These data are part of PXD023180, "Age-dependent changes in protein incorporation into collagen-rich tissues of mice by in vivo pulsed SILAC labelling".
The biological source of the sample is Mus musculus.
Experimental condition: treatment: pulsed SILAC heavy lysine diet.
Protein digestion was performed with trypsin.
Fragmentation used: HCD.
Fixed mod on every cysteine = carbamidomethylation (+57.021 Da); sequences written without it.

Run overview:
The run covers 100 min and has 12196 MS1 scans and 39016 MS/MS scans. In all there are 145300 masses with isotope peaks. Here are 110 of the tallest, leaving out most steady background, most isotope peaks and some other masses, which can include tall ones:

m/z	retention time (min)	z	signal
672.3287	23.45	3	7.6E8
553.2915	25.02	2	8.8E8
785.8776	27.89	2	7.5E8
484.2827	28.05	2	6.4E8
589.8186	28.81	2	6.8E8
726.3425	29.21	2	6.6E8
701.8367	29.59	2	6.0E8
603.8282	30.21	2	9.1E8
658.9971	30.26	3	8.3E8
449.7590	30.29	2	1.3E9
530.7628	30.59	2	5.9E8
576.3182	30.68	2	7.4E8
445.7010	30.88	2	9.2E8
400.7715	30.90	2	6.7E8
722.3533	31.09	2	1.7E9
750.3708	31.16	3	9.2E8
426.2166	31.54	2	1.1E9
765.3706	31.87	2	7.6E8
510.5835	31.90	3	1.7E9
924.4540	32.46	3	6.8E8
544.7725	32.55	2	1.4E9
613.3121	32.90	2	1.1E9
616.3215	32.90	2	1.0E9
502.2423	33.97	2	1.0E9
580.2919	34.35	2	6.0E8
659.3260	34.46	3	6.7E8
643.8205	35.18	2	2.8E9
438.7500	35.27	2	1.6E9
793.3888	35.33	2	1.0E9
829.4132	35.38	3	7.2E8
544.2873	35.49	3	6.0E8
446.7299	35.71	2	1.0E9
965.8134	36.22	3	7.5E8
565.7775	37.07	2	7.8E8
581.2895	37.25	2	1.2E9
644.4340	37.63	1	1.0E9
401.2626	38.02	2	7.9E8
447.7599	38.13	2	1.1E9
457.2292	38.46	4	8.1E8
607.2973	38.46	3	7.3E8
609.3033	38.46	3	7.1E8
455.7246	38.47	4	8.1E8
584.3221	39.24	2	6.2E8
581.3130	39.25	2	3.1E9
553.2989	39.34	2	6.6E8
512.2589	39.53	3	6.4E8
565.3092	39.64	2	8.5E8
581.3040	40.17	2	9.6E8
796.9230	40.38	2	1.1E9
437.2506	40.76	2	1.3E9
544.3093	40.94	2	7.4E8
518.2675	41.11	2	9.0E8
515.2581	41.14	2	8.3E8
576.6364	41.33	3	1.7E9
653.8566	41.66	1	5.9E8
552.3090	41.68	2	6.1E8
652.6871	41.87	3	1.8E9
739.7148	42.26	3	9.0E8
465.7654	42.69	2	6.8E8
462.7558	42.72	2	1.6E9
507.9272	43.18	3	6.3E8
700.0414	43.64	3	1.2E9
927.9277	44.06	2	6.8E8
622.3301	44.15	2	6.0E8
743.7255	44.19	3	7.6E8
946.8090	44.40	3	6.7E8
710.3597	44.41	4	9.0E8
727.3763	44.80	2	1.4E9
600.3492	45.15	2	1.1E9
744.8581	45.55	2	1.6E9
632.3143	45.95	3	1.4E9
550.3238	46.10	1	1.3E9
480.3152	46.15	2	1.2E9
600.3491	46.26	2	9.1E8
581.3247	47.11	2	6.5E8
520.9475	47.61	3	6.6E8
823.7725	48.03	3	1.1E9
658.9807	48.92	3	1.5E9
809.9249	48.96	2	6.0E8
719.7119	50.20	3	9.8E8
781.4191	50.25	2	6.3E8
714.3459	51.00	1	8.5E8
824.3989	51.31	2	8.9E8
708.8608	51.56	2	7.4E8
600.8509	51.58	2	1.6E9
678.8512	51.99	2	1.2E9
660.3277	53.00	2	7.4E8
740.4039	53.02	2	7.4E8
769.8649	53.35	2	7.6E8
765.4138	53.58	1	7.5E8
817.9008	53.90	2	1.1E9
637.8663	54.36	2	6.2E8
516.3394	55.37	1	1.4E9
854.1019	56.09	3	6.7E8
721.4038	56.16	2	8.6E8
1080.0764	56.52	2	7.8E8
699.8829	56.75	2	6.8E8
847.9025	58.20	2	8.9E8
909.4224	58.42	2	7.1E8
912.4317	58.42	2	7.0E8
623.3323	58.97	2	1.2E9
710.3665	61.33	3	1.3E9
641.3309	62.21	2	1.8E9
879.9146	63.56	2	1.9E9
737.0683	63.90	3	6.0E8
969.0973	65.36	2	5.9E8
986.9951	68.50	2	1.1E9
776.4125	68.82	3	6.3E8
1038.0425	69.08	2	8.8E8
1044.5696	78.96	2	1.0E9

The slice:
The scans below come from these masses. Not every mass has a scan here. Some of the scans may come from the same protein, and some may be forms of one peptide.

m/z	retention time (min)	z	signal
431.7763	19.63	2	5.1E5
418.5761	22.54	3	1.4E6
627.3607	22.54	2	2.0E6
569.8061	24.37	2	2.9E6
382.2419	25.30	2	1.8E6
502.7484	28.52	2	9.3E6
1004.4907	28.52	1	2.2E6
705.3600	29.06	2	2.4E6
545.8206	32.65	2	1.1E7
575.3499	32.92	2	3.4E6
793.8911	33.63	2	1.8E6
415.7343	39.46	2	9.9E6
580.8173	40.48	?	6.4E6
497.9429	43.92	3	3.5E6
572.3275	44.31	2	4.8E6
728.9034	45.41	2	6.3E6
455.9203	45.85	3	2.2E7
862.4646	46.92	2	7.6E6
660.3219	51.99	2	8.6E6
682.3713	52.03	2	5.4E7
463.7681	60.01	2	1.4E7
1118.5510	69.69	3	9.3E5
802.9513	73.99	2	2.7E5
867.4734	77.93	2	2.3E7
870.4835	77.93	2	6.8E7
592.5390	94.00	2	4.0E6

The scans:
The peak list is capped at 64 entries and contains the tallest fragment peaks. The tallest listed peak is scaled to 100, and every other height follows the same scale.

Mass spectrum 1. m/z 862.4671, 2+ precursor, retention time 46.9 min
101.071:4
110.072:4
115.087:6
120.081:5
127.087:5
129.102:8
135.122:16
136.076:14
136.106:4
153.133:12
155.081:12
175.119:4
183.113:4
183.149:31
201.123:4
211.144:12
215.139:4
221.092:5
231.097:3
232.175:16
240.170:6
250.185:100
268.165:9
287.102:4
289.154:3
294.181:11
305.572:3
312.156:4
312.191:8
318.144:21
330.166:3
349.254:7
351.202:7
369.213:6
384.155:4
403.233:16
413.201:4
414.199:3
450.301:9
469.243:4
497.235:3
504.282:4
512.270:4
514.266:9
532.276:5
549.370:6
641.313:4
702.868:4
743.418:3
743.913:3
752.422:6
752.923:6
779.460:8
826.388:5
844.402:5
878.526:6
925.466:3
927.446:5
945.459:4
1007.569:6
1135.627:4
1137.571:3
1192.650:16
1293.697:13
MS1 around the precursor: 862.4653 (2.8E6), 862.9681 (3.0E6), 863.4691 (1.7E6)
Best candidate: YGPLTGQEVTEVTVPK[+6.0201], probability 99%
From: Tenascin-N (Tnn, Q80Z71)
Ions assigned:
153.133	y1
250.185	y2
349.254	y3
450.301	y4
549.370	y5
779.460	y7
878.526	y8
1007.569	y9
1135.627	y10
1192.650	y11
1293.697	y12
752.422	y14++
221.092	b2
318.144	b3
532.276	b5
945.459	b9
135.122	y1-H2O
136.106	y1-NH3
232.175	y2-H2O
743.418	y14-H2O++
743.913	y14-NH3++
514.266	b5-H2O
504.282	a5
127.087	int GP-CO
155.081	int GP
183.113	int VT-H2O
183.149	int PL-CO
201.123	int VT
211.144	int PL
215.139	int LT
231.097	int TE
268.165	int GPL
294.181	int PLT-H2O
312.156	int EVT-H2O
312.191	int PLT
330.166	int EVT
369.213	int GPLT
414.199	int GQEV
101.071	imm Q
136.076	imm Y
752.923	y14++ M+1

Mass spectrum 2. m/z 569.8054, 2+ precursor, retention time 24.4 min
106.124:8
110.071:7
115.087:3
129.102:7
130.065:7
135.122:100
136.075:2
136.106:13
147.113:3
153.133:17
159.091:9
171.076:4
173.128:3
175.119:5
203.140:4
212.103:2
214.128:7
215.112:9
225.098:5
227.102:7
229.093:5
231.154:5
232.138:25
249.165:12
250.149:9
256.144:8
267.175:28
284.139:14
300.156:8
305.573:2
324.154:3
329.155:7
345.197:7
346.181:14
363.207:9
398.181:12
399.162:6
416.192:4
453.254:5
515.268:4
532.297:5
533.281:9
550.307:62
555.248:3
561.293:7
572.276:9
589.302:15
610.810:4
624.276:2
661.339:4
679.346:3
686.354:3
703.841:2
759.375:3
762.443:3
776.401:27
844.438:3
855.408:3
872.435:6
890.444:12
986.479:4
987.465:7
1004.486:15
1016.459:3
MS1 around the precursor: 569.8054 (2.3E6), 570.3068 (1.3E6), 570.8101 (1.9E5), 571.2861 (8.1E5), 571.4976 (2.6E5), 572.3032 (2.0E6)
Best candidate: K[+6.0201]NNPEPWNK[+6.0201], probability 99%
From: Cytochrome c oxidase subunit NDUFA4 (Ndufa4, Q62425)
Ions assigned:
153.133	y1
267.175	y2
453.254	y3
550.307	y4
679.346	y5
776.401	y6
890.444	y7
1004.486	y8
249.165	b2
363.207	b3
589.302	b5
686.354	b6
872.435	b7
986.479	b8
135.122	y1-H2O
136.106	y1-NH3
250.149	y2-NH3
532.297	y4-H2O
533.281	y4-NH3
661.339	y5-H2O
759.375	y6-NH3
987.465	y8-NH3
231.154	b2-H2O
232.138	b2-NH3
345.197	b3-H2O
346.181	b3-NH3
572.276	b5-NH3
855.408	b7-NH3
844.438	a7
561.293	precursor-NH3++
212.103	int NP
227.102	int PE
229.093	int NN
256.144	int PW-CO
284.139	int PW
324.154	int PEP
398.181	int PWN
624.276	int PEPWN
159.091	imm W

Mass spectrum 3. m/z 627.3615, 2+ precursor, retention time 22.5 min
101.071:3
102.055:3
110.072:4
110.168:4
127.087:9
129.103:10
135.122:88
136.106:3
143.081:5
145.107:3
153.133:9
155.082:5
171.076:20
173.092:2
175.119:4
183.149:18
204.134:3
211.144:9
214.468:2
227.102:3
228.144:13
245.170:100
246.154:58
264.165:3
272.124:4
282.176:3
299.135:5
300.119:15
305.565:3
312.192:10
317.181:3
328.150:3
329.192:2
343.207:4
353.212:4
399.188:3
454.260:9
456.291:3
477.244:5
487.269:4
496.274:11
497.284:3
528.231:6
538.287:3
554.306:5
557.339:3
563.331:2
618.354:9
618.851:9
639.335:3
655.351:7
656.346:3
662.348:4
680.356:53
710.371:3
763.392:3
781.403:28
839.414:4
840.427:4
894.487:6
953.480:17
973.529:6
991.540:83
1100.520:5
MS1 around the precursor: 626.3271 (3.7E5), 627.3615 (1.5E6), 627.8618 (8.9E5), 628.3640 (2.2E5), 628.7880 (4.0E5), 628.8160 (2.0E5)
Best candidate: QK[+6.0201]PITPETAEK[+6.0201], probability 99%
From: Cell division control protein 42 homolog (Cdc42, P60766)
Ions assigned:
153.133	y1
282.176	y2
353.212	y3
454.260	y4
680.356	y6
781.403	y7
894.487	y8
991.540	y9
496.274	y9++
563.331	y10++
135.122	y1-H2O
136.106	y1-NH3
264.165	y2-H2O
662.348	y6-H2O
763.392	y7-H2O
973.529	y9-H2O
487.269	y9-H2O++
245.170	b2-H2O
246.154	b2-NH3
343.207	b3-NH3
456.291	b4-NH3
557.339	b5-NH3
101.071	a1
618.354	precursor-H2O++
618.851	precursor-NH3++
155.082	int TA-H2O
173.092	int TA
183.149	int PI-CO
211.144	int PI
227.102	int PE
312.192	int PIT
328.150	int TPE
399.188	int PETA
528.231	int PETAE
538.287	int PITPE
639.335	int PITPET
102.055	imm E

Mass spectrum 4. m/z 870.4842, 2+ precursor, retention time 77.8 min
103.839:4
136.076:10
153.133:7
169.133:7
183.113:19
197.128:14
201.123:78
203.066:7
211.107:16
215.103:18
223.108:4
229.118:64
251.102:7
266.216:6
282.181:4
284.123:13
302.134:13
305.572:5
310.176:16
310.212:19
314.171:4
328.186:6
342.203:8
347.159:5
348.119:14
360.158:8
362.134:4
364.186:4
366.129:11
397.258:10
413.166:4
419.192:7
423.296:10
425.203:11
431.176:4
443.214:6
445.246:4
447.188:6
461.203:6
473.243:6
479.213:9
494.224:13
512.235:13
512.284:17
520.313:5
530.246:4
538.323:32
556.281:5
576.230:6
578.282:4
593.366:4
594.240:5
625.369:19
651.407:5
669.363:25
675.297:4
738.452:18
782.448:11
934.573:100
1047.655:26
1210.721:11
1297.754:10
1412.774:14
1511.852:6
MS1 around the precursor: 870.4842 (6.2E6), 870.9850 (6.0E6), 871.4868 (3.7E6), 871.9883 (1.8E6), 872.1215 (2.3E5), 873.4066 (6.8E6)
Best candidate: EVVDSYLPVILDMIK[+6.0201], probability 99%
From: Prosaposin (Psap, Q61207)
Ions assigned:
153.133	y1
266.216	y2
397.258	y3
512.284	y4
625.369	y5
738.452	y6
934.573	y8
1047.655	y9
1210.721	y10
1297.754	y11
1412.774	y12
1511.852	y13
229.118	b2
328.186	b3
443.214	b4
530.246	b5
211.107	b2-H2O
310.176	b3-H2O
425.203	b4-H2O
512.235	b5-H2O
675.297	b6-H2O
201.123	a2
169.133	int PV-CO
197.128	int PV
203.066	int DS
215.103	int VD
223.108	int SY-CO
251.102	int SY
284.123	int VDS-H2O
302.134	int VDS
310.212	int LPV
314.171	int VVD
342.203	int ILD
348.119	int DSY-H2O
360.158	int LDM
364.186	int SYL
366.129	int DSY
423.296	int LPVI
473.243	int ILDM
479.213	int DSYL
538.323	int PVILD
669.363	int PVILDM
136.076	imm Y

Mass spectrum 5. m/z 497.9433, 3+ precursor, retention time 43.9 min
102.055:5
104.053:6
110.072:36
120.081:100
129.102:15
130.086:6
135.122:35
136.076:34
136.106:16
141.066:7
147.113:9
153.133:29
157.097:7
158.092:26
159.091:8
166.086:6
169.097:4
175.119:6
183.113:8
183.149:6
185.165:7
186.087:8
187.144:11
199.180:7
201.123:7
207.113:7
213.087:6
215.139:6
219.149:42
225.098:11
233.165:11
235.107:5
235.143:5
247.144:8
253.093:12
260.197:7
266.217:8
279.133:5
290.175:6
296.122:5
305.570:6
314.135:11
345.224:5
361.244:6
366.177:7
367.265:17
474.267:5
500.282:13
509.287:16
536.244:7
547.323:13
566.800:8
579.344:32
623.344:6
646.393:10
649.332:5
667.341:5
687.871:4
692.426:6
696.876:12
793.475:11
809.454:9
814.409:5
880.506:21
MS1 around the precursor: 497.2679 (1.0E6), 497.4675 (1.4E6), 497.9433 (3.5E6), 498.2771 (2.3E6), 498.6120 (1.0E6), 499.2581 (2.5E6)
Best candidate: VFLDHSTLPDTLK[+6.0201], probability 99%
From: Integrin beta-2 (Itgb2, P11835)
Ions assigned:
153.133	y1
266.217	y2
367.265	y3
579.344	y5
290.175	y5++
692.426	y6
793.475	y7
880.506	y8
509.287	y9++
566.800	y10++
623.344	y11++
696.876	y12++
247.144	b2
135.122	y1-H2O
136.106	y1-NH3
500.282	y9-H2O++
687.871	y12-H2O++
219.149	a2
187.144	int TL-CO
213.087	int PD
215.139	int TL
225.098	int HS
253.093	int DH
296.122	int PDT-H2O
314.135	int PDT
366.177	int LDH
110.072	imm H
120.081	imm F

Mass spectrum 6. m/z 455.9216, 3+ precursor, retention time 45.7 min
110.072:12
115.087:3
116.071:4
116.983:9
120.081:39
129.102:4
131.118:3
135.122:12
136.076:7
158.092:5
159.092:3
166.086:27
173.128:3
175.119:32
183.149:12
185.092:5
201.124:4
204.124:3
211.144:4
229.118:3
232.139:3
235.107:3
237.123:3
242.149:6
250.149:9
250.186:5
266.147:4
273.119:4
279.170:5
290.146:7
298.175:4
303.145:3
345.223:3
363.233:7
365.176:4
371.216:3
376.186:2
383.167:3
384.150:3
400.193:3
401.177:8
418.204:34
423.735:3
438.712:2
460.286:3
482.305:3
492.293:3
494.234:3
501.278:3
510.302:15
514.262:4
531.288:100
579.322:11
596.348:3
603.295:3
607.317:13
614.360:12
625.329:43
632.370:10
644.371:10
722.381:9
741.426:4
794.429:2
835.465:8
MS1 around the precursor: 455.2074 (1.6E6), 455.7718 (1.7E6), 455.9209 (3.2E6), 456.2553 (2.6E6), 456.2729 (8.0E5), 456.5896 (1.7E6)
Best candidate: ISAMKIPLYSSR, probability 80%
From: Leucine-rich repeat and IQ domain-containing protein 3 (Lrriq3, Q14DL3), if the peptide is right
Ions assigned:
175.119	y1
625.329	y5
722.381	y6
835.465	y7
201.124	b2
531.288	b5
266.147	b5++
644.371	b6
741.426	b7
371.216	b7++
158.092	y1-NH3
166.086	y3-H2O++
494.234	y4-H2O
607.317	y5-H2O
514.262	b5-NH3
173.128	a2
183.149	int IP-CO
211.144	int IP
136.076	imm Y

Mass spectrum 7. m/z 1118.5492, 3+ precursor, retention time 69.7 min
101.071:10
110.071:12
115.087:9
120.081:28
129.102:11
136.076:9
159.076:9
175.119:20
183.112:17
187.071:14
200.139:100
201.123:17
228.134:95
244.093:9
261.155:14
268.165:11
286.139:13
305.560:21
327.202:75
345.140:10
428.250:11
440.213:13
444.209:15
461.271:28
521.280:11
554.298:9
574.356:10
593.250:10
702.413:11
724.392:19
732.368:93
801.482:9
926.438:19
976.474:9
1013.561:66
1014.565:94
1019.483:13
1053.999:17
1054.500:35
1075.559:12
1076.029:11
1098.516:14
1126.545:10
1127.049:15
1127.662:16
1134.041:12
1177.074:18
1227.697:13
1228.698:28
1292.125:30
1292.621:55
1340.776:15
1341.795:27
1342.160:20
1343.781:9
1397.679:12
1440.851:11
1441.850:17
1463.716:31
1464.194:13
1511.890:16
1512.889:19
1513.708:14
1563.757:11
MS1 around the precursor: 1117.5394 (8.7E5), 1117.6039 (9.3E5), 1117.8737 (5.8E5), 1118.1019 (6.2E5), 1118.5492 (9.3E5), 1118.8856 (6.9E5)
Best candidate: NLVTDQVTETTLSVSWDPVEADIDRYMVR via the M+1 peak, probability 90%
From: Tenascin-N (Tnn, Q80Z71)
Ions assigned:
175.119	y1
724.392	y5
1463.716	y12
732.368	y12++
926.438	y15++
1019.483	y17++
1076.029	y18++
1126.545	y19++
1177.074	y20++
1292.125	y22++
1513.708	y26++
228.134	b2
327.202	b3
428.250	b4
200.139	a2
345.140	int TDQ
444.209	int VTDQ
101.071	imm Q
136.076	imm Y
1127.049	y19++ M+1
1292.621	y22++ M+1

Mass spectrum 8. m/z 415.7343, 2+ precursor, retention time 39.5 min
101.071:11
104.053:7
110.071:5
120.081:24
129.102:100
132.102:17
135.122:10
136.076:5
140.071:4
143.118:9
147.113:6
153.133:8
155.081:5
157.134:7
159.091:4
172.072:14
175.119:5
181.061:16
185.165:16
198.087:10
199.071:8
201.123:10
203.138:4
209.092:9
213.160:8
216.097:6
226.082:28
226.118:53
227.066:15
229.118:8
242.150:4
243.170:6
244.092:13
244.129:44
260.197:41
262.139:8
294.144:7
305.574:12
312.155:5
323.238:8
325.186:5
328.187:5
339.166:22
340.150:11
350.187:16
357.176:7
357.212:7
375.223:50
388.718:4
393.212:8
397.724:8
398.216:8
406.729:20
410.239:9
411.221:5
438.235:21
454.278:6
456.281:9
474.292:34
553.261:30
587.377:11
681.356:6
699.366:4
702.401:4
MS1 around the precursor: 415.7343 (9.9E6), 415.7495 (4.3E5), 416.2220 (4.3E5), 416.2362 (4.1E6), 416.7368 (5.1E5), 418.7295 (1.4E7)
Best candidate: QDLDVIK, probability 75%; QDLVDIK, probability 20%
From: E3 ubiquitin-protein ligase HERC2 (Herc2, Q4U2R1), if the peptide is right
Ions assigned for the first candidate:
147.113	y1
260.197	y2
474.292	y4
587.377	y5
702.401	y6
244.092	b2
357.176	b3
129.102	y1-H2O
243.170	y2-NH3
456.281	y4-H2O
226.082	b2-H2O
227.066	b2-NH3
339.166	b3-H2O
340.150	b3-NH3
553.261	b5-H2O
101.071	a1
216.097	a2
406.729	precursor-H2O++
328.187	int LDV

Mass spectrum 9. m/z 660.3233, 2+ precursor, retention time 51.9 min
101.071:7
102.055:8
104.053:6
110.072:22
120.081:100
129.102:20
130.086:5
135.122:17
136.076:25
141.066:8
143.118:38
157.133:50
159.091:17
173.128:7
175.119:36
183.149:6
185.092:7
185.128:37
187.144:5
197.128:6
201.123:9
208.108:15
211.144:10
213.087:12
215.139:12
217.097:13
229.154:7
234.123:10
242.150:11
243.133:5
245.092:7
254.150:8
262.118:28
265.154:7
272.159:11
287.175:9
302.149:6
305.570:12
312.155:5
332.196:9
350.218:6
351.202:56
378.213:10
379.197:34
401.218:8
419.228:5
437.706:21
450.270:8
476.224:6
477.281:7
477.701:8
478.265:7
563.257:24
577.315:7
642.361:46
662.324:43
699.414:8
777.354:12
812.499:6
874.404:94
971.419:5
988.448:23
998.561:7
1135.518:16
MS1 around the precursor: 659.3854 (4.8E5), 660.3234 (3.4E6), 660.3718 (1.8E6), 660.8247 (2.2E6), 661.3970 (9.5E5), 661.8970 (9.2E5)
Best candidate: ALFNPDVSWDR, probability 99%
From: Cytochrome c oxidase subunit NDUFA4 (Ndufa4, Q62425)
Ions assigned:
175.119	y1
476.224	y3
563.257	y4
662.324	y5
777.354	y6
874.404	y7
437.706	y7++
988.448	y8
1135.518	y9
185.128	b2
332.196	b3
971.419	y8-NH3
157.133	a2
185.092	int PD-CO
213.087	int PD
234.123	int FN-CO
262.118	int FN
312.155	int PDV
120.081	imm F
159.091	imm W

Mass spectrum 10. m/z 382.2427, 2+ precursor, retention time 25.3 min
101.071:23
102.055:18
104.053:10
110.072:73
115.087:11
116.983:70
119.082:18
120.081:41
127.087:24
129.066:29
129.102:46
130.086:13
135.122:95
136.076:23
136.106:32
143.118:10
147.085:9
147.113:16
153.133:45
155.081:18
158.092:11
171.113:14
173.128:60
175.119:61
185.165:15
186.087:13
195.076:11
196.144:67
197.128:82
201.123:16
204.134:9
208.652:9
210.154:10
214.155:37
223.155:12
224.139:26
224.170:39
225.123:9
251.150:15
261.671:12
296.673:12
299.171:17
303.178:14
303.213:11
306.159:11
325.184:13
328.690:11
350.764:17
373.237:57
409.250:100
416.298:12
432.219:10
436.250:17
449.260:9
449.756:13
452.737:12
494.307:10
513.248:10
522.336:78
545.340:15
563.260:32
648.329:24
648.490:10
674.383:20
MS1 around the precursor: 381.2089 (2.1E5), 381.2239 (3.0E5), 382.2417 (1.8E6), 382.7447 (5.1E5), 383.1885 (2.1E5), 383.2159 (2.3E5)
Best candidate: QILGQAK[+6.0201], probability 98%
From: Cytochrome c oxidase subunit NDUFA4 (Ndufa4, Q62425)
Ions assigned:
153.133	y1
224.170	y2
409.250	y4
522.336	y5
261.671	y5++
135.122	y1-H2O
136.106	y1-NH3
224.139	b2-H2O
225.123	b2-NH3
101.071	a1
214.155	a2
373.237	precursor-H2O++
299.171	int LGQ

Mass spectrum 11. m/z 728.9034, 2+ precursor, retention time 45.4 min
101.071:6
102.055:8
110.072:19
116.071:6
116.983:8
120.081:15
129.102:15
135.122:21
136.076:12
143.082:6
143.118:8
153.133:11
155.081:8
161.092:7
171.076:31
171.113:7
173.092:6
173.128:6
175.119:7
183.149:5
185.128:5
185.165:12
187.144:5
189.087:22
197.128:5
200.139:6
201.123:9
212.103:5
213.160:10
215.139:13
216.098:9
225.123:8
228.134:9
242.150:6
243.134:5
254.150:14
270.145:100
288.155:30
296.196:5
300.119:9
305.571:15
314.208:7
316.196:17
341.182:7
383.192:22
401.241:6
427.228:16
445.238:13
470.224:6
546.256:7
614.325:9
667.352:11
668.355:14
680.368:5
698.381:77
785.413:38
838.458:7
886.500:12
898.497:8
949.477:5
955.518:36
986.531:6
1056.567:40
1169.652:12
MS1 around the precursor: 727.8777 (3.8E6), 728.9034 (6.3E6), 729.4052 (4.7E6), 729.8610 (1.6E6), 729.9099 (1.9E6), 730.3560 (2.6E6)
Best candidate: STVLTGLSPGVEYK[+6.0201], probability 99%
From: Tenascin-N (Tnn, Q80Z71)
Ions assigned:
153.133	y1
316.196	y2
445.238	y3
698.381	y6
785.413	y7
898.497	y8
955.518	y9
1056.567	y10
1169.652	y11
189.087	b2
288.155	b3
401.241	b4
135.122	y1-H2O
427.228	y3-H2O
680.368	y6-H2O
171.076	b2-H2O
270.145	b3-H2O
838.458	b9-H2O
161.092	a2
143.118	int GL-CO
155.081	int PG
171.113	int GL
173.128	int TV-CO
185.165	int VL-CO
187.144	int LT-CO
197.128	int LT-H2O
201.123	int TV
213.160	int VL
215.139	int LT
254.150	int PGV
296.196	int TVL-H2O
314.208	int TVL
341.182	int SPGV
383.192	int PGVE
546.256	int PGVEY
102.055	imm E
136.076	imm Y

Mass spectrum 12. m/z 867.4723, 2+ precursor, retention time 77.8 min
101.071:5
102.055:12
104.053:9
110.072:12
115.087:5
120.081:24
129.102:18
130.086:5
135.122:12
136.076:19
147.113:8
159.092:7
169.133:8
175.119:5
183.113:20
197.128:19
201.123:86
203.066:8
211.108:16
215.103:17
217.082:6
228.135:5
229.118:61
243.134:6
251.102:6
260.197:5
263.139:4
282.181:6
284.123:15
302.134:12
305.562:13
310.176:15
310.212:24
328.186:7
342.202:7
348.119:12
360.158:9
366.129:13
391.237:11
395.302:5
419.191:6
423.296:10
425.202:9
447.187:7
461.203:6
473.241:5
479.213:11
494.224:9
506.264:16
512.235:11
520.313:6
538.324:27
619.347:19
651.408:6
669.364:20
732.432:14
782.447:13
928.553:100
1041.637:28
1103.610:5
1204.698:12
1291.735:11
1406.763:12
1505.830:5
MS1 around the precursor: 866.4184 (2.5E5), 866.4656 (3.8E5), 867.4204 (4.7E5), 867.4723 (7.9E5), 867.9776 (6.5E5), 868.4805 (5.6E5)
Relative to scan 4, this peptide measures about 6.02 Da lighter. Recurring here: that scan's b2 and b3. Moved by the same mass: scan 4's y1 to 147.113, y2 to 260.197, y3 to 391.237, y4 to 506.264, y5 to 619.347.
Best candidate: EVVDSYLPVILDMIK, probability 99%
From: Prosaposin (Psap, Q61207)
Ions assigned:
147.113	y1
260.197	y2
391.237	y3
506.264	y4
619.347	y5
732.432	y6
928.553	y8
1041.637	y9
1204.698	y10
1291.735	y11
1406.763	y12
1505.830	y13
229.118	b2
328.186	b3
129.102	y1-H2O
130.086	y1-NH3
211.108	b2-H2O
310.176	b3-H2O
425.202	b4-H2O
512.235	b5-H2O
102.055	a1
201.123	a2
169.133	int PV-CO
197.128	int PV
203.066	int DS
215.103	int VD
251.102	int SY
284.123	int VDS-H2O
302.134	int VDS
310.212	int LPV
342.202	int ILD
348.119	int DSY-H2O
360.158	int LDM
366.129	int DSY
423.296	int LPVI
473.241	int ILDM
479.213	int DSYL
538.324	int PVILD
669.364	int PVILDM
104.053	imm M
136.076	imm Y

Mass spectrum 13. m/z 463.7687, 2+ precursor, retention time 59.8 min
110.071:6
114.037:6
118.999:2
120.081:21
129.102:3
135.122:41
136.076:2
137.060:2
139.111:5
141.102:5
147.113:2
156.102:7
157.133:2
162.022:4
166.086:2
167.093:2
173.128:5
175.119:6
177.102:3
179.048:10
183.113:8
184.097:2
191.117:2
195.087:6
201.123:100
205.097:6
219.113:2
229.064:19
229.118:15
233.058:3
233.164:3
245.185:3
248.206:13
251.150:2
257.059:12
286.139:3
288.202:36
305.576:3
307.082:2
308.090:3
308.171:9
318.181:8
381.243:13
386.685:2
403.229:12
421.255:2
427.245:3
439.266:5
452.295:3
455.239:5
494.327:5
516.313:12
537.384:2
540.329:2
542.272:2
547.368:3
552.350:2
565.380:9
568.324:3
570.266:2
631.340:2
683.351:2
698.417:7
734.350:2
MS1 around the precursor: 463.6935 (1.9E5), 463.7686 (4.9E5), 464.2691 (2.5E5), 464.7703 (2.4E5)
Best candidate: DIGFIK[+6.0201]LD, probability 35%
From: Small ribosomal subunit protein uS14 (Rps29, P62274), if the peptide is right
Ions assigned:
381.243	y3
494.327	y4
698.417	y6
229.118	b2
286.139	b3
201.123	a2
318.181	int IGF
452.295	int GFIK[+6.0201]
120.081	imm F

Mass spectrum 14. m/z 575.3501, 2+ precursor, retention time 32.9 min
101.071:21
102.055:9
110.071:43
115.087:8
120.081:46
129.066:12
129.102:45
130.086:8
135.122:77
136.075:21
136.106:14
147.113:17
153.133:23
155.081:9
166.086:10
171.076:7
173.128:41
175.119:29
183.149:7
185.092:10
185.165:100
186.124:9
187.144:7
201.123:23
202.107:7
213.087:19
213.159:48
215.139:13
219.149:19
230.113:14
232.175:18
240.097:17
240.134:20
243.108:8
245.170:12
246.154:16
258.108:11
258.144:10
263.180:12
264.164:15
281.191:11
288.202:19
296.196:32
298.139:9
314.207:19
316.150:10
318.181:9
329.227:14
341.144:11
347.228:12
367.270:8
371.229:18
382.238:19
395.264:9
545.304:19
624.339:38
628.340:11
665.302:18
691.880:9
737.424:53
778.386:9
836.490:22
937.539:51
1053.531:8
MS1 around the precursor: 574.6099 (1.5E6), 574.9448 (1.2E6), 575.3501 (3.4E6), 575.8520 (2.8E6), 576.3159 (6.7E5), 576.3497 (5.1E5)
Best candidate: VLTVINQTQK[+6.0201], probability 99%
From: Large ribosomal subunit protein uL29 (Rpl35, Q6ZWV7)
Ions assigned:
153.133	y1
281.191	y2
382.238	y3
624.339	y5
737.424	y6
836.490	y7
937.539	y8
213.159	b2
314.207	b3
135.122	y1-H2O
136.106	y1-NH3
263.180	y2-H2O
264.164	y2-NH3
296.196	b3-H2O
395.264	b4-H2O
185.165	a2
101.071	imm Q

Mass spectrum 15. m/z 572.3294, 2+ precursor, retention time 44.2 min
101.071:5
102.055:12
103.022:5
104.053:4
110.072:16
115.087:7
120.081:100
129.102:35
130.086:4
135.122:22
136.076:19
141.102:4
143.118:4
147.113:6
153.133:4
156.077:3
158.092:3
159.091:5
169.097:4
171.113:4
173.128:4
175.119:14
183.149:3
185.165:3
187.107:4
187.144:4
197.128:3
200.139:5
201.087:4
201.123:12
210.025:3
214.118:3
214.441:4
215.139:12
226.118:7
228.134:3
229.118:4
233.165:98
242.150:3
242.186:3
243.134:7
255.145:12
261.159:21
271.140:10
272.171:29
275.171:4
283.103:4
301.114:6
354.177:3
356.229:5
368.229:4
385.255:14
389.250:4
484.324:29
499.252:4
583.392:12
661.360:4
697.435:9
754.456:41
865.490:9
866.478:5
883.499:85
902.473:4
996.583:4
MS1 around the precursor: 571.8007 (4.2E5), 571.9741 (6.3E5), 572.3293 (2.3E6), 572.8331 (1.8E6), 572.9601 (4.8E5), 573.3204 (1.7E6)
Best candidate: FIEGNVVIPR, probability 99%
From: CD44 antigen (Cd44, P15379)
Ions assigned:
175.119	y1
272.171	y2
385.255	y3
484.324	y4
583.392	y5
697.435	y6
754.456	y7
883.499	y8
996.583	y9
261.159	b2
158.092	y1-NH3
255.145	y2-NH3
368.229	y3-NH3
865.490	y8-H2O
866.478	y8-NH3
233.165	a2
214.118	int NV
215.139	int IE-CO
243.134	int IE
271.140	int GNV
283.103	int EGN-H2O
301.114	int EGN
102.055	imm E
120.081	imm F

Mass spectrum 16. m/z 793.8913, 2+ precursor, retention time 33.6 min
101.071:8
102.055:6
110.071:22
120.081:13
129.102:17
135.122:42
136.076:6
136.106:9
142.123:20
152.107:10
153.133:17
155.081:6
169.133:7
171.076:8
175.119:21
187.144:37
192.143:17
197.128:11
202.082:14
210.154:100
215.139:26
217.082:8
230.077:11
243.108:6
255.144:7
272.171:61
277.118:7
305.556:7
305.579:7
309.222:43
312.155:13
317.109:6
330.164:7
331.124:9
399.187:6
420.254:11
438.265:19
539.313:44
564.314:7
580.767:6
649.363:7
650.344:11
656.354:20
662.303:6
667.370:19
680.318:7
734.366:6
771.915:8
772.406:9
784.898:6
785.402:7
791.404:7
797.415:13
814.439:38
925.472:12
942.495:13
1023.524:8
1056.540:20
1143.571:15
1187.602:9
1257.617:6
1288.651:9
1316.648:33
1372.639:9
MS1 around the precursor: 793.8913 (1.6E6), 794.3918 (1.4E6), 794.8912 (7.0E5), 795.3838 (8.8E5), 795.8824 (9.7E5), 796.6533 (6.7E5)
Best candidate: LTDNSNQFQTEVGK[+6.0201], probability 99%
From: Integrin beta-2 (Itgb2, P11835)
Ions assigned:
153.133	y1
210.154	y2
309.222	y3
438.265	y4
539.313	y5
667.370	y6
814.439	y7
942.495	y8
1056.540	y9
1143.571	y10
1257.617	y11
1372.639	y12
215.139	b2
330.164	b3
135.122	y1-H2O
136.106	y1-NH3
192.143	y2-H2O
420.254	y4-H2O
649.363	y6-H2O
650.344	y6-NH3
797.415	y7-NH3
925.472	y8-NH3
197.128	b2-H2O
312.155	b3-H2O
187.144	a2
202.082	int NS
217.082	int TD
230.077	int DN
243.108	int NQ
317.109	int DNS
331.124	int TDN
101.071	imm Q
102.055	imm E
120.081	imm F

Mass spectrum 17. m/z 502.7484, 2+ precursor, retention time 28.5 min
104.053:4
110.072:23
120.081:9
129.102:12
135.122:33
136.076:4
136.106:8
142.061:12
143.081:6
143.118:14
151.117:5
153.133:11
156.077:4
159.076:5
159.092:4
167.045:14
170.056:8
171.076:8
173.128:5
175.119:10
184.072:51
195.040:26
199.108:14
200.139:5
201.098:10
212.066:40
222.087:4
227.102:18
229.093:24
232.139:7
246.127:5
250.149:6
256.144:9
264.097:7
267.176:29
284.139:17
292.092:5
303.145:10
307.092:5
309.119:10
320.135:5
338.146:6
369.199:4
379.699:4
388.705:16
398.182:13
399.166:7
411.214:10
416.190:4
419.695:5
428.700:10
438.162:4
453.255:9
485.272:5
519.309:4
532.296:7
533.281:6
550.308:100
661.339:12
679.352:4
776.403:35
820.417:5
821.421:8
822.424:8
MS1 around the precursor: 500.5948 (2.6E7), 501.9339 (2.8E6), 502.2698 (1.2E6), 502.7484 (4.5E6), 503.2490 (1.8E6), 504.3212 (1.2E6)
Relative to scan 2, this peptide measures about 134.11 Da lighter. The peaks in common include that scan's y1, y2, y3, y4, y5 and y6. Moved by the same mass: scan 2's b3 to 229.093 (b2 here).
Best candidate: NNPEPWNK[+6.0201], probability 99%
From: Cytochrome c oxidase subunit NDUFA4 (Ndufa4, Q62425)
Ions assigned:
153.133	y1
267.176	y2
453.255	y3
550.308	y4
679.352	y5
776.403	y6
388.705	y6++
229.093	b2
135.122	y1-H2O
136.106	y1-NH3
250.149	y2-NH3
532.296	y4-H2O
533.281	y4-NH3
661.339	y5-H2O
379.699	y6-H2O++
212.066	b2-NH3
309.119	b3-NH3
438.162	b4-NH3
201.098	a2
199.108	int PE-CO
227.102	int PE
256.144	int PW-CO
284.139	int PW
398.182	int PWN
159.092	imm W

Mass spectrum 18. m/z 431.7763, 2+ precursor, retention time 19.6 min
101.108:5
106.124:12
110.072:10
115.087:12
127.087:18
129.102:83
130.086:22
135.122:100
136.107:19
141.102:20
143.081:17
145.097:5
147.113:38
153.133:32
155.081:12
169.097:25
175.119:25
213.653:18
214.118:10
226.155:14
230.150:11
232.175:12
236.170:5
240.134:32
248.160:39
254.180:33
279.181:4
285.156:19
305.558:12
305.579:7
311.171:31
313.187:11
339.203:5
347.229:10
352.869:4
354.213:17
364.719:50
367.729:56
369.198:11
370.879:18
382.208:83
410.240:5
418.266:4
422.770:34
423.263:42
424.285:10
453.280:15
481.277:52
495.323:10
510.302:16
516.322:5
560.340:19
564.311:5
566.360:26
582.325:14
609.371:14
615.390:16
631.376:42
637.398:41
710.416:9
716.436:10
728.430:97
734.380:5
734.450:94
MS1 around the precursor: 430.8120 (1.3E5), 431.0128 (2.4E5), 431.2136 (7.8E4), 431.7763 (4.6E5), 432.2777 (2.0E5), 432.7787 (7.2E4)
Best candidate: K[+6.0201]PGR[+6.0201]CVK[+6.0201], probability 90%
From: Antileukoproteinase (Slpi, P97430)
Ions assigned:
153.133	y1
631.376	y5
728.430	y6
364.719	y6++
232.175	b2
710.416	b6
135.122	y1-H2O
136.107	y1-NH3
422.770	precursor-H2O++
423.263	precursor-NH3++

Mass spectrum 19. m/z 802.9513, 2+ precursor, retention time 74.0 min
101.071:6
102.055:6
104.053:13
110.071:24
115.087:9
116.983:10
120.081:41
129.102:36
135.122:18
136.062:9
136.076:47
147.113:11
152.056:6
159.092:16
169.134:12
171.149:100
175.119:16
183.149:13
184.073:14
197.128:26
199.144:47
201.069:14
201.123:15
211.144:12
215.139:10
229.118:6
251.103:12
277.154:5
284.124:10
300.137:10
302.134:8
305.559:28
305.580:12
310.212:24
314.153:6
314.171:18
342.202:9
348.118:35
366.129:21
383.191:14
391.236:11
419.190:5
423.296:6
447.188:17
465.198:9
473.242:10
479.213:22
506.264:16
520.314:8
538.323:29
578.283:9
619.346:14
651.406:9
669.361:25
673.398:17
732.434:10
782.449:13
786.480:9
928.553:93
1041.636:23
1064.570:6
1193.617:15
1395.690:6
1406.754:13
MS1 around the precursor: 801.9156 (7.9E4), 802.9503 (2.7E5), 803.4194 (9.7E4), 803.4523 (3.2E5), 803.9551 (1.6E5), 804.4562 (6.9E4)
Relative to scan 12, this peptide measures about 129.04 Da lighter. Shared peaks include scan 12's y1, y3, y4, y5, y6, y8, y9 and y12. Shifted by that mass: scan 12's b3 to 199.144 (b2 here).
Best candidate: VVDSYLPVILDMIK, probability 99%
From: Prosaposin (Psap, Q61207)
Ions assigned:
147.113	y1
391.236	y3
506.264	y4
619.346	y5
732.434	y6
928.553	y8
1041.636	y9
1406.754	y12
199.144	b2
314.171	b3
129.102	y1-H2O
383.191	b4-H2O
171.149	a2
284.124	int VDS-H2O
302.134	int VDS
310.212	int LPV
342.202	int ILD
348.118	int DSY-H2O
366.129	int DSY
423.296	int LPVI
465.198	int VDSY
473.242	int ILDM
479.213	int DSYL
538.323	int PVILD
669.361	int PVILDM
104.053	imm M
136.076	imm Y

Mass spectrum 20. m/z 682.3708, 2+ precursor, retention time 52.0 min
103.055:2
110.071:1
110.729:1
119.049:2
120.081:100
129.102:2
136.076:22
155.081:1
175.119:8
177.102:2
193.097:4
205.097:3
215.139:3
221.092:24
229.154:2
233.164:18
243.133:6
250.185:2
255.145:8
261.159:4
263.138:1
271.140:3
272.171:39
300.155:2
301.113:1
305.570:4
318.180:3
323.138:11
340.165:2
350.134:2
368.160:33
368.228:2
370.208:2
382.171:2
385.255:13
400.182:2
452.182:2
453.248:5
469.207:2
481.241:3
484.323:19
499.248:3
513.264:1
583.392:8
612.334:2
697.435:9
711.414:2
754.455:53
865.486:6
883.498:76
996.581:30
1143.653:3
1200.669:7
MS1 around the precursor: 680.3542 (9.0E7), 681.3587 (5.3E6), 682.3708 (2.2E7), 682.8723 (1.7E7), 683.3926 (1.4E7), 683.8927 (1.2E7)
Against scan 15, this peptide measures about 220.08 Da heavier. Recurring here: that scan's y2, y3, y4, y5, y6, y7, y8 and y9. Shifted by that mass: scan 15's b2 to 481.241 (b4 here).
Best candidate: YGFIEGNVVIPR, probability 99%
From: CD44 antigen (Cd44, P15379)
Ions assigned:
175.119	y1
272.171	y2
385.255	y3
484.323	y4
583.392	y5
697.435	y6
754.455	y7
883.498	y8
996.581	y9
1143.653	y10
1200.669	y11
221.092	b2
368.160	b3
481.241	b4
255.145	y2-NH3
368.228	y3-NH3
865.486	y8-H2O
193.097	a2
340.165	a3
453.248	a4
177.102	int GF-CO
205.097	int GF
215.139	int IE-CO
233.164	int FI-CO
243.133	int IE
261.159	int FI
271.140	int GNV
300.155	int IEG
301.113	int EGN
318.180	int GFI
370.208	int GNVV
400.182	int EGNV
120.081	imm F
136.076	imm Y

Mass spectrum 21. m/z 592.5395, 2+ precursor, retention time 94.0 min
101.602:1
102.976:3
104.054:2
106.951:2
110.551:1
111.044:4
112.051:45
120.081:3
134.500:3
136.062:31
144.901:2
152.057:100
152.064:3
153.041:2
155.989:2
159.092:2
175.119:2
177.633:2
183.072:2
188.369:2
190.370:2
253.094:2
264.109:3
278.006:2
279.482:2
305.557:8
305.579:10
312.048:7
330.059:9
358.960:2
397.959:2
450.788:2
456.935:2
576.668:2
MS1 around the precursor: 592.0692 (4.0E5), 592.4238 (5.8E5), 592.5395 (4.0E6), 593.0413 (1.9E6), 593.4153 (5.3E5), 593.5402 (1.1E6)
Best candidate: unidentified

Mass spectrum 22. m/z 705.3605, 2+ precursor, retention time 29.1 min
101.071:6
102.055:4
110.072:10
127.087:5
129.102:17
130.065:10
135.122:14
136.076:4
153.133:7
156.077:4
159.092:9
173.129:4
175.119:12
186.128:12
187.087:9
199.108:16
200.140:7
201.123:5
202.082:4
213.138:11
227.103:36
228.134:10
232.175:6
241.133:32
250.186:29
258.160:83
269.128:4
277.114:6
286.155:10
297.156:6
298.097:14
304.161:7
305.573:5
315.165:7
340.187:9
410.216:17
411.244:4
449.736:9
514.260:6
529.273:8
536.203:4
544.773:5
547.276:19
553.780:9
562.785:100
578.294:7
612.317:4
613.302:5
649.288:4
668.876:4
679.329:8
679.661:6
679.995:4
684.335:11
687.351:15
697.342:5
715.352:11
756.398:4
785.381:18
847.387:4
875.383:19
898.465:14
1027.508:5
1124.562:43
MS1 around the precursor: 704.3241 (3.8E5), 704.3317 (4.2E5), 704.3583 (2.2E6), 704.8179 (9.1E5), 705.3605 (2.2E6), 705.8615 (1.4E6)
Best candidate: WVPEITHHCPK[+6.0201], probability 99%
From: Cell division control protein 42 homolog (Cdc42, P60766)
Ions assigned:
153.133	y1
250.186	y2
410.216	y3
547.276	y4
684.335	y5
785.381	y6
898.465	y7
449.736	y7++
1027.508	y8
514.260	y8++
1124.562	y9
562.785	y9++
612.317	y10++
286.155	b2
135.122	y1-H2O
232.175	y2-H2O
553.780	y9-H2O++
258.160	a2
199.108	int PE-CO
227.103	int PE
298.097	int HC
340.187	int PEI
536.203	int THHC
578.294	int PEITH
715.352	int PEITHH
102.055	imm E
110.072	imm H
159.092	imm W

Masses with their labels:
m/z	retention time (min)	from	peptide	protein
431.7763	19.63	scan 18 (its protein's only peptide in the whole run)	K[+6.0201]PGR[+6.0201]CVK[+6.0201]	Slpi (rests on one peptide)
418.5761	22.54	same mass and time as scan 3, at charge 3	QK[+6.0201]PITPETAEK[+6.0201]	Cdc42
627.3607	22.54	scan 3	QK[+6.0201]PITPETAEK[+6.0201]	Cdc42
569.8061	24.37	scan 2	K[+6.0201]NNPEPWNK[+6.0201]	Ndufa4
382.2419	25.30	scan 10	QILGQAK[+6.0201]	Ndufa4
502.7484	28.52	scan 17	NNPEPWNK[+6.0201]	Ndufa4
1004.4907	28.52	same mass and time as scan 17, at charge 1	NNPEPWNK[+6.0201]	Ndufa4
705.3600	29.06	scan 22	WVPEITHHCPK[+6.0201]	Cdc42
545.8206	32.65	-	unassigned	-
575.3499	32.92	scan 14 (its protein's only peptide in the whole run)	VLTVINQTQK[+6.0201]	Rpl35 (rests on one peptide)
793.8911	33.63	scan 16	LTDNSNQFQTEVGK[+6.0201]	Itgb2
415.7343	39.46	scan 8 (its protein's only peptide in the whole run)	QDLDVIK (uncertain)	Herc2, if the peptide is right (rests on one peptide)
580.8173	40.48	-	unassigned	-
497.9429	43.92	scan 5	VFLDHSTLPDTLK[+6.0201]	Itgb2
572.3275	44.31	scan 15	FIEGNVVIPR	Cd44
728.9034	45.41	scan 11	STVLTGLSPGVEYK[+6.0201]	Tnn
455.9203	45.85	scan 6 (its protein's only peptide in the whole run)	ISAMKIPLYSSR (uncertain)	Lrriq3, if the peptide is right (rests on one peptide)
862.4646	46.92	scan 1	YGPLTGQEVTEVTVPK[+6.0201]	Tnn
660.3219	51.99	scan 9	ALFNPDVSWDR	Ndufa4
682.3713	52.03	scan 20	YGFIEGNVVIPR	Cd44
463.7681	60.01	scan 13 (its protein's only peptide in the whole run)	DIGFIK[+6.0201]LD (only a guess)	Rps29, if the peptide is right (rests on one peptide)
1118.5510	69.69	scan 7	NLVTDQVTETTLSVSWDPVEADIDRYMVR via the M+1 peak	Tnn
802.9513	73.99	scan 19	VVDSYLPVILDMIK	Psap
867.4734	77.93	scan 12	EVVDSYLPVILDMIK	Psap
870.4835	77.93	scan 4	EVVDSYLPVILDMIK[+6.0201]	Psap
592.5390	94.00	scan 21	unassigned	-

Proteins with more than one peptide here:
- Scans 1, 7 and 11: 3 peptides of Tenascin-N (Tnn, Q80Z71). These scans cover residues 385-400, 583-596 and 712-740 of its 1560 residues.
- Scans 2, 9, 10 and 17: 4 peptides of Cytochrome c oxidase subunit NDUFA4 (Ndufa4, Q62425). These scans cover residues 4-10 and 37-56 of its 82 residues.
- Scans 3 and 22: 2 peptides of Cell division control protein 42 homolog (Cdc42, P60766). These scans cover residues 97-107 and 134-144 of its 191 residues.
- Scans 4, 12 and 19: 2 peptides of Prosaposin (Psap, Q61207). These scans cover residues 108-122 of its 557 residues.
- Scans 5 and 16: 2 peptides of Integrin beta-2 (Itgb2, P11835). These scans cover residues 211-224 and 368-380 of its 771 residues.
- Scans 15 and 20: 2 peptides of CD44 antigen (Cd44, P15379). These scans cover residues 81-92 of its 778 residues.